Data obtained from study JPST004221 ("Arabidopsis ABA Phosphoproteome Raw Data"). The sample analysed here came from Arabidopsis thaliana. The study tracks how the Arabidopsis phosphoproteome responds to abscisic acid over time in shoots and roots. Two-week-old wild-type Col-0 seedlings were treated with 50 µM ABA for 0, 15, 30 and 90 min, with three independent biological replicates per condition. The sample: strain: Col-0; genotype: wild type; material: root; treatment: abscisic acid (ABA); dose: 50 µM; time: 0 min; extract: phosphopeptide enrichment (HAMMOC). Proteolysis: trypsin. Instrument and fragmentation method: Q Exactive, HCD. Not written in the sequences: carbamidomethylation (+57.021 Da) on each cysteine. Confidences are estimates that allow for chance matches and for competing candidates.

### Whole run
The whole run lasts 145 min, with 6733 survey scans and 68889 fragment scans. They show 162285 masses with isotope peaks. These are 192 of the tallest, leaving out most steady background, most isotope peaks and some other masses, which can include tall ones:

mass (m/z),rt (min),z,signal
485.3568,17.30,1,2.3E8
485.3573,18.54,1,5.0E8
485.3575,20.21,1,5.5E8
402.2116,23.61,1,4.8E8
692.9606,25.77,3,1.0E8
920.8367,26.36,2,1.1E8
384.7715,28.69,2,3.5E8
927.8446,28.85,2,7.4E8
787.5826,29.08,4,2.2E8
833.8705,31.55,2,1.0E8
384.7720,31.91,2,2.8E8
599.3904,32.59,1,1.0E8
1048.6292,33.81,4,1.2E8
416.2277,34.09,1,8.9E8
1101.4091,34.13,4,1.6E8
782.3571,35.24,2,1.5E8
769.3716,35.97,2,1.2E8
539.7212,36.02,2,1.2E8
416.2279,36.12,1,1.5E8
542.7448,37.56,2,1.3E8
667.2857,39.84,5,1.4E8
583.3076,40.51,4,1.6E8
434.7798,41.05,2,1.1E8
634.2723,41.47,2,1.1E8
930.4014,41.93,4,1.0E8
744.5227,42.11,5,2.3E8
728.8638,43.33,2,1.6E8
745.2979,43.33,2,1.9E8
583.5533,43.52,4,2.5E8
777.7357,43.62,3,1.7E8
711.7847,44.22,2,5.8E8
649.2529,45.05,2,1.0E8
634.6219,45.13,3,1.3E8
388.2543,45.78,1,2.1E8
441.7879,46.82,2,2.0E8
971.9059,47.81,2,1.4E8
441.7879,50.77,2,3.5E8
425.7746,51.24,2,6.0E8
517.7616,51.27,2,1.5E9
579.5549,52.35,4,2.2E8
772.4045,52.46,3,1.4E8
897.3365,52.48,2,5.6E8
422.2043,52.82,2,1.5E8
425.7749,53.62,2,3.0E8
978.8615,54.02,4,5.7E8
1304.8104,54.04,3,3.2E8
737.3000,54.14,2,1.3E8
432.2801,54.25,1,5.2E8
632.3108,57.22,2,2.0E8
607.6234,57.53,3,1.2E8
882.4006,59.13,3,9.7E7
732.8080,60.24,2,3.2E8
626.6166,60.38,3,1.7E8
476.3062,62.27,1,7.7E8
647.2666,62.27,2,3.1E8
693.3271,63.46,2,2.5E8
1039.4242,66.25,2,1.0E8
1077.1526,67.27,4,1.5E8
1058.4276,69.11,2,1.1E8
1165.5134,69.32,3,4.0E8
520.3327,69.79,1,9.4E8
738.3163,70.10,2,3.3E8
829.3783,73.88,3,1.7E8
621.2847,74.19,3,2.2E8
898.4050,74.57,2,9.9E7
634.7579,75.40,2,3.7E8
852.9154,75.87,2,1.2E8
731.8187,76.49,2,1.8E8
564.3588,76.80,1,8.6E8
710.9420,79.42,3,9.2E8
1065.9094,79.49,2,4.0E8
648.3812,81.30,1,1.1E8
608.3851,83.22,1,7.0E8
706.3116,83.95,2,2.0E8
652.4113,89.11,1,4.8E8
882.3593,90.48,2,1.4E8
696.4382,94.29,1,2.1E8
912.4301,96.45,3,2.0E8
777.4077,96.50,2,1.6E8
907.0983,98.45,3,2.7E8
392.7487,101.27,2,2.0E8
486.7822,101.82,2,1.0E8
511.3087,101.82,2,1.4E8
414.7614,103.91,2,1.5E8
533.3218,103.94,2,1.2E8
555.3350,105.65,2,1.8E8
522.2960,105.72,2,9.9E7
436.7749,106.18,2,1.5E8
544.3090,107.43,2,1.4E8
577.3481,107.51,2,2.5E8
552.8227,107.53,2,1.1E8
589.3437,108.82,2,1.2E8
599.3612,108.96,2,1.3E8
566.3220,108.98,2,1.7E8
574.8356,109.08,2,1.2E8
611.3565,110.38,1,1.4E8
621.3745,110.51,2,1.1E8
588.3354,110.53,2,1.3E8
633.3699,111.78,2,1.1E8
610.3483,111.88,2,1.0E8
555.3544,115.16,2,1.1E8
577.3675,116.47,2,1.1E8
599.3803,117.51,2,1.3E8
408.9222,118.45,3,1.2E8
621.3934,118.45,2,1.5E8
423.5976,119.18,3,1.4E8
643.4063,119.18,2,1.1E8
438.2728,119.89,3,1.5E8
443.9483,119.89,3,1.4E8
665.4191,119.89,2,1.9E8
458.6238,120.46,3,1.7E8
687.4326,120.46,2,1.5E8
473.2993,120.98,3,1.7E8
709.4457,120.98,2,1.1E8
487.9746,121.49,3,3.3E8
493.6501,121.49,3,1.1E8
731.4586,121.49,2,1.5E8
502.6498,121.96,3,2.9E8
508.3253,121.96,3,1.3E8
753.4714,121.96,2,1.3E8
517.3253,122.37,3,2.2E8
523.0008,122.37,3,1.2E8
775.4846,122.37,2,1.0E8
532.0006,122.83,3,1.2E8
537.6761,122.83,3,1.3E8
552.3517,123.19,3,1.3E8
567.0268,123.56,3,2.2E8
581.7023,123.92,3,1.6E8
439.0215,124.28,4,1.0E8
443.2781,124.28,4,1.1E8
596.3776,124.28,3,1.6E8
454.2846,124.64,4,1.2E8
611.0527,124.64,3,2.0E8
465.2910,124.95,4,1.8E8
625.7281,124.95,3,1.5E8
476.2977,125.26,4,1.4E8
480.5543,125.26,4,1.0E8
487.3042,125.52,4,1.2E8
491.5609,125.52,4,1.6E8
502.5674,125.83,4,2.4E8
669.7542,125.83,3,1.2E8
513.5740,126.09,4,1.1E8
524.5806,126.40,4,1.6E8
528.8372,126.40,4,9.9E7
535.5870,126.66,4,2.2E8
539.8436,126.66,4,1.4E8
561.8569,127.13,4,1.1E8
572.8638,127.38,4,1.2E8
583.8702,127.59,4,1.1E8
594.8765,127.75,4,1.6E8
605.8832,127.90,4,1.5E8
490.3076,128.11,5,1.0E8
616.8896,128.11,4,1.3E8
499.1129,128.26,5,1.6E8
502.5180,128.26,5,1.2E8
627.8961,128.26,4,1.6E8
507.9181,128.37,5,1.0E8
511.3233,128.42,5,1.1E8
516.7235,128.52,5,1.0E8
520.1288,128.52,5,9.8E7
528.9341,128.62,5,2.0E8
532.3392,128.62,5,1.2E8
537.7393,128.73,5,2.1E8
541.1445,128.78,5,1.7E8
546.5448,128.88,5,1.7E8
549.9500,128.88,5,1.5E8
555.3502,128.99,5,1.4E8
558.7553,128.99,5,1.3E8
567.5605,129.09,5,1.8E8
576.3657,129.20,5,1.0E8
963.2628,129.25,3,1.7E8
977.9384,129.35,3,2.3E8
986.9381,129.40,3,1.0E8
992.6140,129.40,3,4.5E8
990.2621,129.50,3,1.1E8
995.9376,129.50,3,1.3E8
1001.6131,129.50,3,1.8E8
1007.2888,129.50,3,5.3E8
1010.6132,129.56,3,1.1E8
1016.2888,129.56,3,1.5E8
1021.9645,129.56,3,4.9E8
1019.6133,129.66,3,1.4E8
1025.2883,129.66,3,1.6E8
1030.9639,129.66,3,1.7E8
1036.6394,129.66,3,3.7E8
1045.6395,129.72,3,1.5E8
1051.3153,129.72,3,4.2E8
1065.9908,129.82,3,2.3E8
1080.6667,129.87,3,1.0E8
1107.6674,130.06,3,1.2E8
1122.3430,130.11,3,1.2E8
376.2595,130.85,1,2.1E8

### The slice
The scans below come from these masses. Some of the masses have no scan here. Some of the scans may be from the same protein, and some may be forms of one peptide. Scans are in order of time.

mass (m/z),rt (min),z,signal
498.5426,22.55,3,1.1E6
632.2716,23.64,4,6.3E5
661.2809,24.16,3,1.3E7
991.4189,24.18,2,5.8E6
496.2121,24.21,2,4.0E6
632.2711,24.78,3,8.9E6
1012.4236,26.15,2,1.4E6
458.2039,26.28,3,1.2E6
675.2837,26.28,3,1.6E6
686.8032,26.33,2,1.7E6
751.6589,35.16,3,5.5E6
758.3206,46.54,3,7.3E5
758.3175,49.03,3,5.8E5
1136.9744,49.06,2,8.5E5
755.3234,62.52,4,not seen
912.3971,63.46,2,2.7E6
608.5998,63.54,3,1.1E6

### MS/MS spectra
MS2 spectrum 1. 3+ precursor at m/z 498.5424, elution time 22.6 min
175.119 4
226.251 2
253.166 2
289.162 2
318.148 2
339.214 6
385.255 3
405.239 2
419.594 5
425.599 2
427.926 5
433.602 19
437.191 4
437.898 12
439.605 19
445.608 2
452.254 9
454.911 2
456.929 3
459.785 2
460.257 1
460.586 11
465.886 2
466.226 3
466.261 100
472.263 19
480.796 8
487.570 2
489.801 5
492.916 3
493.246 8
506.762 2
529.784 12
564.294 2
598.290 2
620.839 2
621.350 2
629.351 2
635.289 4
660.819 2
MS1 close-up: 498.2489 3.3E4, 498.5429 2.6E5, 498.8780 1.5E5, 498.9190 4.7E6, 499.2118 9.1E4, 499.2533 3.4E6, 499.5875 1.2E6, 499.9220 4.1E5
Leading candidate: RPEQSYGS[Phospho]GYGGR
Confidence: very likely
From: Uncharacterized protein At5g39570 (At5g39570, Q9FKA5)
Identified fragments: 175.119 y1+ | 289.162 y3+ | 318.148 y7-H3PO4++ | 465.886 prec-H3PO4+++ | 493.246 b4-H2O+ | 598.290 b5+ | 635.289 y7-H3PO4+

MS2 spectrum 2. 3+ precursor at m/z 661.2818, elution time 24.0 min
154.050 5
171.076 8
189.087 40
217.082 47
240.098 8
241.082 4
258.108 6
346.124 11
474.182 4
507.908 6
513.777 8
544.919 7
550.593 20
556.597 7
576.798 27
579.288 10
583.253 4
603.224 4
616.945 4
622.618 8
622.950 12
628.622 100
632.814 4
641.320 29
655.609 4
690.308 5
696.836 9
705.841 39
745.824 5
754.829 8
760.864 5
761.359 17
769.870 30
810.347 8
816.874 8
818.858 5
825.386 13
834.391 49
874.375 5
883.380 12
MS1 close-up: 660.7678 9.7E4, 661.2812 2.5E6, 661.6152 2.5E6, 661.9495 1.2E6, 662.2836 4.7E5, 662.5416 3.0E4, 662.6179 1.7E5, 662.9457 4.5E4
Leading candidate: SEEQEEGS[Phospho]YRKPSYGR
Confidence: very likely
From: Uncharacterized protein At5g39570 (At5g39570, Q9FKA5)
Identified fragments: 189.087 a2+ | 217.082 b2+ | 240.098 internal EQ-H2O | 258.108 internal EQ | 346.124 b3+ | 474.182 b4+ | 513.777 y8++ | 576.798 y10-H3PO4++ | 579.288 y5+ | 603.224 b5+ | 628.622 prec-H3PO4+++ | 641.320 y11-H3PO4++ | 655.609 prec-NH3+++ | 690.308 y11++ | 705.841 y12-H3PO4++ | 745.824 y12-H2O++ | 754.829 y12++ | 769.870 y13-H3PO4++ | 810.347 y13-NH3++ | 818.858 y13++ | 834.391 y14-H3PO4++ | 874.375 y14-H2O++ | 883.380 y14++

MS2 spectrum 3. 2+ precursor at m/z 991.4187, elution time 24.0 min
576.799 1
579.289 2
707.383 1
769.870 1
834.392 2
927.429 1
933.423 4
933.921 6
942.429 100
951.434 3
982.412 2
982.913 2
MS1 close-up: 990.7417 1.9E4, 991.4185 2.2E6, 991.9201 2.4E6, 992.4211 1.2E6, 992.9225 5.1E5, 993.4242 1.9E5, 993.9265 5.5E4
Leading candidate: SEEQEEGS[Phospho]YRKPSYGR
Confidence: very likely
From: Uncharacterized protein At5g39570 (At5g39570, Q9FKA5)
Identified fragments: 576.799 y10-H3PO4++ | 579.289 y5+ | 707.383 y6+ | 769.870 y13-H3PO4++ | 834.392 y14-H3PO4++ | 942.429 prec-H3PO4++ | 982.412 prec-H2O++ | 982.913 prec-NH3++

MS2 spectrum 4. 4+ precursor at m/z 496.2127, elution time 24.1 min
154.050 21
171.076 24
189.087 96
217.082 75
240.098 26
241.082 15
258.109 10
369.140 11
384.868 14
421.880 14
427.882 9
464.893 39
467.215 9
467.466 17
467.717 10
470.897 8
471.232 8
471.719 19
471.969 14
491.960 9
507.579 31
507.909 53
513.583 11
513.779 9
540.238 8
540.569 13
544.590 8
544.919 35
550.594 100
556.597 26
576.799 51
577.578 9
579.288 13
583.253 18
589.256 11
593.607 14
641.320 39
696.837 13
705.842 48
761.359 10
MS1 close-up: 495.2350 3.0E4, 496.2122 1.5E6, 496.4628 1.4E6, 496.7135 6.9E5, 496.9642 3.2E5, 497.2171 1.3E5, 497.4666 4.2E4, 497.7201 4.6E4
The same neutral mass as scan 2, in a different charge state and at about the same time. Shared peaks include that scan's b2+, y5+ and y8++.
Leading candidate: SEEQEEGS[Phospho]YRKPSYGR
Confidence: very likely
From: Uncharacterized protein At5g39570 (At5g39570, Q9FKA5)
Identified fragments: 189.087 a2+ | 217.082 b2+ | 471.719 prec-H3PO4++++ | 471.969 prec-H3PO4++++ iso1 | 491.960 prec-NH3++++ | 513.779 y8++ | 576.799 y10-H3PO4++ | 579.288 y5+ | 589.256 y14+++ | 641.320 y11-H3PO4++ | 705.842 y12-H3PO4++

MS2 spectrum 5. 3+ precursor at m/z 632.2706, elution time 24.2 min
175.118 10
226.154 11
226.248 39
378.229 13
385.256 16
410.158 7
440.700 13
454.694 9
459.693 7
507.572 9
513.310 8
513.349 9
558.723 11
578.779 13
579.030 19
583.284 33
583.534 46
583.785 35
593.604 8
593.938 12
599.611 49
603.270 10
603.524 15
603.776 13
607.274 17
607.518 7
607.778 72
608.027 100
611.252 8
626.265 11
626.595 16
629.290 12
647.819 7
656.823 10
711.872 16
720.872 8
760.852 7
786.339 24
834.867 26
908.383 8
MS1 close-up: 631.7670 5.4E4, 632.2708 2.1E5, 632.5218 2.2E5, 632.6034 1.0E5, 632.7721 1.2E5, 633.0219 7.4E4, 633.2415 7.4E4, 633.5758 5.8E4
Leading candidate: KPS[Phospho]YGRSEEQEEGYR
Confidence: toss-up
Lower-ranked matches: KPSYGRS[Phospho]EEQEEGYR, long shot
Localization is not certain.
From: Uncharacterized protein At5g39570 (At5g39570, Q9FKA5), if the peptide is right
Identified fragments under the best match: 175.118 y1+ | 226.154 b2+ | 599.611 prec-H3PO4+++ | 626.265 prec-H2O+++ | 626.595 prec-NH3+++ | 786.339 y13-H3PO4++ | 834.867 y14-H3PO4++

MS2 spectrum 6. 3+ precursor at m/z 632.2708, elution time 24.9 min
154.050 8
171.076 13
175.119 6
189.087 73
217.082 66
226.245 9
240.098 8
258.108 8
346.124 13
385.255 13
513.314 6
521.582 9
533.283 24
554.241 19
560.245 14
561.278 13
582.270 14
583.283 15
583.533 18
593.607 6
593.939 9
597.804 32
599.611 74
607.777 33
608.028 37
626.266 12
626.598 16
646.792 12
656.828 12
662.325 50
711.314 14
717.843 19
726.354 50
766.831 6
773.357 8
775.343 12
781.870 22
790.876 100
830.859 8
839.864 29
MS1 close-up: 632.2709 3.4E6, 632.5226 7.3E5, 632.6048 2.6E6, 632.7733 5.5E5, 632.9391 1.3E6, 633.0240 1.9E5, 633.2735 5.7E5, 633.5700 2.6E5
Leading candidate: SEEQEEGYRKPS[Phospho]YGR
Confidence: near certain
From: Uncharacterized protein At5g39570 (At5g39570, Q9FKA5)
Identified fragments: 175.119 y1+ | 189.087 a2+ | 217.082 b2+ | 240.098 internal EQ-H2O | 258.108 internal EQ | 346.124 b3+ | 533.283 y9-H3PO4++ | 560.245 y13+++ | 561.278 y5-H3PO4+ | 582.270 y9++ | 597.804 y10-H3PO4++ | 599.611 prec-H3PO4+++ | 626.266 prec-H2O+++ | 626.598 prec-NH3+++ | 646.792 y10++ | 662.325 y11-H3PO4++ | 711.314 y11++ | 726.354 y12-H3PO4++ | 766.831 y12-NH3++ | 775.343 y12++ | 790.876 y13-H3PO4++ | 830.859 y13-H2O++ | 839.864 y13++

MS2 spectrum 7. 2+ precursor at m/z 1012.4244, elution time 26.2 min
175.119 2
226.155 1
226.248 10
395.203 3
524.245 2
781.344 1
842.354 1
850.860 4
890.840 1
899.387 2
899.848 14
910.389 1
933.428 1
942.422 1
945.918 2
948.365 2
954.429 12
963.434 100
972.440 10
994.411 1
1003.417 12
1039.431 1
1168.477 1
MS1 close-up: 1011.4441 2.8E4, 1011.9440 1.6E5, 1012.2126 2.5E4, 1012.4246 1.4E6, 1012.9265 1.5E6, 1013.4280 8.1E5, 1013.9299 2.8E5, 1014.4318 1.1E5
Leading candidate: KPSYGRS[Phospho]EEEQEEGYR
Confidence: toss-up
Lower-ranked matches: KPS[Phospho]YGRSEEEQEEGYR, toss-up
Localization is not certain.
From: Uncharacterized protein At5g39570 (At5g39570, Q9FKA5)
Identified fragments under the best match: 175.119 y1+ | 226.155 b2+ | 395.203 y3+ | 524.245 y4+ | 781.344 y6+ | 850.860 y14-H3PO4++ | 890.840 y14-H2O++ | 899.387 y15-H3PO4++ | 899.848 y14++ | 910.389 y7+ | 963.434 prec-H3PO4++ | 1003.417 prec-H2O++ | 1039.431 y8+ | 1168.477 y9+

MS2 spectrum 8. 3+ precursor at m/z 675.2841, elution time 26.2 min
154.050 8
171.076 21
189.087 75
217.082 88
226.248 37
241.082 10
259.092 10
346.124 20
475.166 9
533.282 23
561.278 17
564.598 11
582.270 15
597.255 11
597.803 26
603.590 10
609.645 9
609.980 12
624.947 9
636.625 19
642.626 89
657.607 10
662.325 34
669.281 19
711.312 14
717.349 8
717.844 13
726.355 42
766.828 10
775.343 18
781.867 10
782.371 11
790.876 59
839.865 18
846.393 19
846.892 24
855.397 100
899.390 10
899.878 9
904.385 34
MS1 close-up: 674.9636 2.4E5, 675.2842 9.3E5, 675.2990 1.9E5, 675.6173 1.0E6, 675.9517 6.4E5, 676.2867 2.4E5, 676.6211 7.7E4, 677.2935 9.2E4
Leading candidate: SEEEQEEGYRKPS[Phospho]YGR
Confidence: very likely
From: Uncharacterized protein At5g39570 (At5g39570, Q9FKA5)
Identified fragments: 189.087 a2+ | 217.082 b2+ | 241.082 internal EE-H2O | 259.092 internal EE | 346.124 b3+ | 475.166 b4+ | 533.282 y9-H3PO4++ | 561.278 y5-H3PO4+ | 582.270 y9++ | 597.803 y10-H3PO4++ | 642.626 prec-H3PO4+++ | 662.325 y11-H3PO4++ | 669.281 prec-H2O+++ | 711.312 y11++ | 726.355 y12-H3PO4++ | 766.828 y12-NH3++ | 775.343 y12++ | 790.876 y13-H3PO4++ | 839.865 y13++ | 855.397 y14-H3PO4++ | 904.385 y14++

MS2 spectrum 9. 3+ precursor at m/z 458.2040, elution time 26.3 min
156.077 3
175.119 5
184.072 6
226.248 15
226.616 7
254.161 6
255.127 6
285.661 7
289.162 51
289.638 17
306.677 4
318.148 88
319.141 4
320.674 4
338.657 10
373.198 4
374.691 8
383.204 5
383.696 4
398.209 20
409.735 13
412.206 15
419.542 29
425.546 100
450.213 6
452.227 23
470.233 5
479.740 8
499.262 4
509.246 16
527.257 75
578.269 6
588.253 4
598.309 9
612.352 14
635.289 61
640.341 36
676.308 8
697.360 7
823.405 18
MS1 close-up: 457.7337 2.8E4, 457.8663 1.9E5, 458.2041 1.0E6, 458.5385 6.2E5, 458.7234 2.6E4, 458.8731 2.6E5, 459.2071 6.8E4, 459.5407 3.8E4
Leading candidate: RPESGLGS[Phospho]GYGGR
Confidence: near certain
From: Uncharacterized protein At5g39570 (At5g39570, Q9FKA5)
Identified fragments: 175.119 y1+ | 226.616 y4++ | 254.161 b2+ | 255.127 y5++ | 289.162 y3+ | 289.638 y6-H3PO4++ | 318.148 y7-H3PO4++ | 320.674 b6++ | 374.691 y8-H3PO4++ | 383.204 b3+ | 383.696 b8-H3PO4++ | 412.206 b9-H3PO4++ | 425.546 prec-H3PO4+++ | 452.227 y4+ | 470.233 b4+ | 499.262 a5+ | 509.246 y5+ | 527.257 b5+ | 578.269 y6-H3PO4+ | 635.289 y7-H3PO4+ | 640.341 b6+ | 697.360 b7+ | 823.405 b9-H3PO4+

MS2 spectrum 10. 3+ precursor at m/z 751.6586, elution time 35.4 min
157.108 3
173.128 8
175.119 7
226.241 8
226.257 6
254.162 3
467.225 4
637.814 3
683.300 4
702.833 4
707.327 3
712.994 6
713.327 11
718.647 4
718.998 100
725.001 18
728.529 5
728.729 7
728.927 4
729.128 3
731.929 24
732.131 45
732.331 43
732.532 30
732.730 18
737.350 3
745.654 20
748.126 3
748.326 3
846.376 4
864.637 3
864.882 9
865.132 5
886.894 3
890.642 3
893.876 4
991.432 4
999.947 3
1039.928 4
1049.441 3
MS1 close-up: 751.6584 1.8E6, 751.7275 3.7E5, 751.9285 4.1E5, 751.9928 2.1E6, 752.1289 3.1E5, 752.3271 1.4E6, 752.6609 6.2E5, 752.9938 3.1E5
Leading candidate: RPESGLGSGYGGRS[Phospho]ESEYER
Confidence: likely
Lower-ranked matches: RPES[Phospho]GLGSGYGGRSESEYER, long shot; RPESGLGS[Phospho]GYGGRSESEYER, long shot
Localization is not certain.
From: Uncharacterized protein At5g39570 (At5g39570, Q9FKA5)
Identified fragments under the best match: 157.108 y1-H2O+ | 175.119 y1+ | 254.162 b2+ | 467.225 y3+ | 637.814 b13++ | 683.300 y5+ | 718.998 prec-H3PO4+++ | 745.654 prec-H2O+++ | 886.894 y17-H3PO4++ | 893.876 b17++ | 999.947 y19-H3PO4++ | 1039.928 b19++

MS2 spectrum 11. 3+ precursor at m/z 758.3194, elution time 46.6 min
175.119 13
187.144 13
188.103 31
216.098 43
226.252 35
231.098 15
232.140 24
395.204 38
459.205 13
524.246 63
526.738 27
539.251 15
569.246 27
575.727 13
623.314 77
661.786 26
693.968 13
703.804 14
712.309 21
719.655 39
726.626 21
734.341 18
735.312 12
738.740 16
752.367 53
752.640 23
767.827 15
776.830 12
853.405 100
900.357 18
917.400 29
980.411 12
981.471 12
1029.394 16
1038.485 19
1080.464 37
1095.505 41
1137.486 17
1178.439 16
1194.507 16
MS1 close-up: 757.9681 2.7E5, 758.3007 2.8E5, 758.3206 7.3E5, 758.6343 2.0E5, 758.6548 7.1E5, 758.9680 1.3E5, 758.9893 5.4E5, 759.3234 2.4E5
Leading candidate: KPESEYGS[Phospho]GYGGQTEVEYGR
Confidence: likely
Lower-ranked matches: KPES[Phospho]EYGSGYGGQTEVEYGR, long shot
Localization is not certain.
From: Uncharacterized protein At5g39570 (At5g39570, Q9FKA5)
Identified fragments under the best match: 175.119 y1+ | 231.098 internal TE | 232.140 y2+ | 395.204 y3+ | 459.205 b9-H3PO4++ | 524.246 y4+ | 539.251 y10-H2O++ | 569.246 b11-H3PO4++ | 623.314 y5+ | 661.786 b13-H3PO4++ | 712.309 b14-H3PO4++ | 734.341 b6+ | 752.640 prec-NH3+++ | 776.830 b15-H3PO4++ | 853.405 y7+ | 917.400 b9-H3PO4+ | 981.471 y8+ | 1038.485 y9+ | 1080.464 b10-H3PO4+ | 1095.505 y10+ | 1137.486 b11-H3PO4+ | 1178.439 b10+ | 1194.507 b12-H3PO4+

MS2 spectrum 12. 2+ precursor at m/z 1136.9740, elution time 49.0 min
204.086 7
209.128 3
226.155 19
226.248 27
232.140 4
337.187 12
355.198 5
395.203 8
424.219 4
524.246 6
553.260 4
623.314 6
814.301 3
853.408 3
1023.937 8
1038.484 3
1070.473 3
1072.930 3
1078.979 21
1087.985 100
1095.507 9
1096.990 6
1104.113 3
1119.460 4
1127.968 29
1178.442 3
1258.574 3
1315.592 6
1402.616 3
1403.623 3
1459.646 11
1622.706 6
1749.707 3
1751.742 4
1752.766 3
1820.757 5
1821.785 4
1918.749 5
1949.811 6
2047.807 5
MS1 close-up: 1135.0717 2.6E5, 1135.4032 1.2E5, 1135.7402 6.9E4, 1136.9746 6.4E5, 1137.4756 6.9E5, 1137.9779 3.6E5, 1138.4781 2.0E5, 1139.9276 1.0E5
Leading candidate: KPES[Phospho]EYGSGYGGQTEVEYGR
Confidence: near certain
From: Uncharacterized protein At5g39570 (At5g39570, Q9FKA5)
Identified fragments: 209.128 b2-NH3+ | 226.155 b2+ | 232.140 y2+ | 337.187 b3-H2O+ | 355.198 b3+ | 395.203 y3+ | 424.219 b4-H3PO4+ | 524.246 y4+ | 553.260 b5-H3PO4+ | 623.314 y5+ | 814.301 b6+ | 853.408 y7+ | 1023.937 y19-H3PO4++ | 1038.484 y9+ | 1072.930 y19++ | 1087.985 prec-H3PO4++ | 1095.507 y10+ | 1127.968 prec-H2O++ | 1178.442 b10+ | 1258.574 y11+ | 1315.592 y12+ | 1402.616 y13+ | 1403.623 y13+ iso1 | 1459.646 y14+ | 1622.706 y15+ | 1749.707 b16+ | 1751.742 y16+ | 1820.757 y17-H3PO4+ | 1918.749 y17+ | 1949.811 y18-H3PO4+ | 2047.807 y18+

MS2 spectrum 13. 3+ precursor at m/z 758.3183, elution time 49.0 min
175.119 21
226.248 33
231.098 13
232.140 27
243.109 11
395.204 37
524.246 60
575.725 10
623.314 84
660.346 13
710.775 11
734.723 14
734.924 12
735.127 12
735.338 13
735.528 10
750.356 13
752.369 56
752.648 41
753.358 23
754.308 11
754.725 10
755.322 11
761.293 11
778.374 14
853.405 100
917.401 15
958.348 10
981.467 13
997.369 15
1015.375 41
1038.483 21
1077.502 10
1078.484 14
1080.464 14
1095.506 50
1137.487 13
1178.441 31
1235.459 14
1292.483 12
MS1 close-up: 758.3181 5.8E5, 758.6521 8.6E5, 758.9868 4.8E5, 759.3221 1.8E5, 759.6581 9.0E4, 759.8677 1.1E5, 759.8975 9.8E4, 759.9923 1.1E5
The same neutral mass as scan 12, at another charge and at about the same time. Shared peaks include that scan's b10+, y2+, y3+, y4+, y5+, y7+, y9+ and y10+.
Leading candidate: KPES[Phospho]EYGSGYGGQTEVEYGR
Confidence: very likely
Lower-ranked matches: KPESEYGS[Phospho]GYGGQTEVEYGR, long shot
Localization is not certain.
From: Uncharacterized protein At5g39570 (At5g39570, Q9FKA5)
Identified fragments under the best match: 175.119 y1+ | 231.098 internal TE | 232.140 y2+ | 243.109 internal GGQ | 395.204 y3+ | 524.246 y4+ | 623.314 y5+ | 710.775 b13++ | 752.648 prec-NH3+++ | 761.293 b14++ | 853.405 y7+ | 917.401 b9-H3PO4+ | 958.348 b8+ | 981.467 y8+ | 997.369 b9-H2O+ | 1015.375 b9+ | 1038.483 y9+ | 1077.502 y10-H2O+ | 1078.484 y10-NH3+ | 1080.464 b10-H3PO4+ | 1095.506 y10+ | 1137.487 b11-H3PO4+ | 1178.441 b10+ | 1235.459 b11+ | 1292.483 b12+

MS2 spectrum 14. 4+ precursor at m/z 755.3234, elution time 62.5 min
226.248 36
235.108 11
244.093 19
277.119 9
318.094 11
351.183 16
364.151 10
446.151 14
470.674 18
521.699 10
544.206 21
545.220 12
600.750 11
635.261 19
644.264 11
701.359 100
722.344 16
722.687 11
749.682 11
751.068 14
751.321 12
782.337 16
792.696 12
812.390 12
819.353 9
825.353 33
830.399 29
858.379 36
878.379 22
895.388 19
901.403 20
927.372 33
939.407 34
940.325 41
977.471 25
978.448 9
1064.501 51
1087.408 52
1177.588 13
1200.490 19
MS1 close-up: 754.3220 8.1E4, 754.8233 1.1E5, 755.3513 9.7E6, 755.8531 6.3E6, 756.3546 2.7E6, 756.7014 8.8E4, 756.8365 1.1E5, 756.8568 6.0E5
Leading candidate: SDDQVESYIKPSYGRSEEQEEGS[Phospho]YR
Confidence: likely
Lower-ranked matches: SDDQVESYIKPSYGRS[Phospho]EEQEEGSYR, long shot; SDDQVESYIKPS[Phospho]YGRSEEQEEGSYR, long shot
Localization is not certain.
From: Uncharacterized protein At5g39570 (At5g39570, Q9FKA5)
Identified fragments under the best match: 318.094 b3+ | 446.151 b4+ | 545.220 b5+ | 751.068 prec-NH3++++ | 751.321 prec-NH3++++ iso1 | 782.337 y19+++ | 825.353 y20+++ | 858.379 y21+++ | 878.379 y15-H3PO4++ | 927.372 y15++ | 939.407 y23+++
Looks chimeric with: NSNHDENEFISFEPNQNTK, 3+, precursor 755.34. Ions: 701.359 y6+ | 830.399 y7+ | 977.471 y8+ | 1064.501 y9+ | 1087.408 b9+ | 1177.588 y10+ | 1200.490 b10+

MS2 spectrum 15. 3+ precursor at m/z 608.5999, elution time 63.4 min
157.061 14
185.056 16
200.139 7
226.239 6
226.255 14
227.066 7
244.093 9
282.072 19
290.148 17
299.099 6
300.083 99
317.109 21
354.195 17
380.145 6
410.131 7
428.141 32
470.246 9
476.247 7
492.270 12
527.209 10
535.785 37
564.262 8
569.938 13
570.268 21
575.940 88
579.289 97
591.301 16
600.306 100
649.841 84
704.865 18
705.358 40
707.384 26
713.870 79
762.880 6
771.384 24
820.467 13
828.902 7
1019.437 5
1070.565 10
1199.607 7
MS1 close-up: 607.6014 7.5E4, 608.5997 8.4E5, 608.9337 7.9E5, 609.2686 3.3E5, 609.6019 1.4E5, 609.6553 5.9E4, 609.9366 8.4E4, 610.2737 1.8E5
Leading candidate: S[Phospho]DDQVESYIKPSYGR
Confidence: near certain
From: Uncharacterized protein At5g39570 (At5g39570, Q9FKA5)
Identified fragments: 185.056 b2-H3PO4+ | 244.093 internal DQ | 290.148 y5++ | 300.083 b3-H3PO4+ | 354.195 y6++ | 380.145 internal ESY | 428.141 b4-H3PO4+ | 476.247 y12+++ | 492.270 y8++ | 527.209 b5-H3PO4+ | 535.785 y9++ | 575.940 prec-H3PO4+++ | 579.289 y5+ | 591.301 y10-H2O++ | 600.306 y10++ | 649.841 y11++ | 704.865 y12-H2O++ | 705.358 y12-NH3++ | 707.384 y6+ | 713.870 y12++ | 771.384 y13++ | 820.467 y7+ | 828.902 y14++ | 1019.437 b9-H3PO4+ | 1070.565 y9+ | 1199.607 y10+

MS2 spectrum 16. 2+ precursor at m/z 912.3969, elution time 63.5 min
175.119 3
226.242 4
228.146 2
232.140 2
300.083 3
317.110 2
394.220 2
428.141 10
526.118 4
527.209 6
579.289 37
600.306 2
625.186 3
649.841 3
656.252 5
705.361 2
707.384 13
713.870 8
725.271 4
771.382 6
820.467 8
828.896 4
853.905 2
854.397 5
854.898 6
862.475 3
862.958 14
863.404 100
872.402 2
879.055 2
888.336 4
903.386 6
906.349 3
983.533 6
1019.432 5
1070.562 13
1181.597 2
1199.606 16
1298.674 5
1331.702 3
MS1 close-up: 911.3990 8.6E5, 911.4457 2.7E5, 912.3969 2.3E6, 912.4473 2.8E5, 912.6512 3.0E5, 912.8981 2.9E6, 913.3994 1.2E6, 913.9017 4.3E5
The same neutral mass as scan 15, in a different charge state and at about the same time. Recurring here: that scan's y7+, y9+, y10+, y10++, y11++, y12++, y13++ and y14++.
Leading candidate: S[Phospho]DDQVESYIKPSYGR
Confidence: near certain
From: Uncharacterized protein At5g39570 (At5g39570, Q9FKA5)
Identified fragments: 175.119 y1+ | 232.140 y2+ | 300.083 b3-H3PO4+ | 428.141 b4-H3PO4+ | 526.118 b4+ | 527.209 b5-H3PO4+ | 579.289 y5+ | 600.306 y10++ | 625.186 b5+ | 649.841 y11++ | 656.252 b6-H3PO4+ | 705.361 y12-NH3++ | 707.384 y6+ | 713.870 y12++ | 771.382 y13++ | 820.467 y7+ | 828.896 y14++ | 863.404 prec-H3PO4++ | 903.386 prec-H2O++ | 906.349 b8-H3PO4+ | 983.533 y8+ | 1019.432 b9-H3PO4+ | 1070.562 y9+ | 1181.597 y10-H2O+ | 1199.606 y10+ | 1298.674 y11+

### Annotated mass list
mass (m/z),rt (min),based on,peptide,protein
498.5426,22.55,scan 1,RPEQSYGS[Phospho]GYGGR,At5g39570
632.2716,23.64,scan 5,KPS[Phospho]YGRSEEQEEGYR (only a guess),"At5g39570, if the peptide is right"
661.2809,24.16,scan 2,SEEQEEGS[Phospho]YRKPSYGR,At5g39570
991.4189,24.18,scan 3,SEEQEEGS[Phospho]YRKPSYGR,At5g39570
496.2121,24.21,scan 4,SEEQEEGS[Phospho]YRKPSYGR,At5g39570
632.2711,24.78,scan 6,SEEQEEGYRKPS[Phospho]YGR,At5g39570
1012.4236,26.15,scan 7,KPSYGRS[Phospho]EEEQEEGYR (site uncertain),At5g39570
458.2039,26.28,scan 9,RPESGLGS[Phospho]GYGGR,At5g39570
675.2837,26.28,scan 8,SEEEQEEGYRKPS[Phospho]YGR,At5g39570
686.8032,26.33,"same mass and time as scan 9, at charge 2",RPESGLGS[Phospho]GYGGR,At5g39570
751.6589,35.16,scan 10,RPESGLGSGYGGRS[Phospho]ESEYER (site uncertain),At5g39570
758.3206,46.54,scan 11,KPESEYGS[Phospho]GYGGQTEVEYGR (site uncertain),At5g39570
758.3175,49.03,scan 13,KPES[Phospho]EYGSGYGGQTEVEYGR (site uncertain),At5g39570
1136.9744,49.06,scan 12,KPES[Phospho]EYGSGYGGQTEVEYGR,At5g39570
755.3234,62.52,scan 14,SDDQVESYIKPSYGRSEEQEEGS[Phospho]YR (site uncertain),At5g39570
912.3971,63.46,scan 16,S[Phospho]DDQVESYIKPSYGR,At5g39570
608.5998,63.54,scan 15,S[Phospho]DDQVESYIKPSYGR,At5g39570

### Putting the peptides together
- Scans 1, 2, 3, 4, 6, 7, 8, 9, 10, 11, 12, 13, 14, 15 and 16: 10 peptides of Uncharacterized protein At5g39570 (At5g39570, Q9FKA5). These scans cover residues 119-151, 173-192, 199-213 and 238-300 of its 381 residues. Scan 5 may belong here too.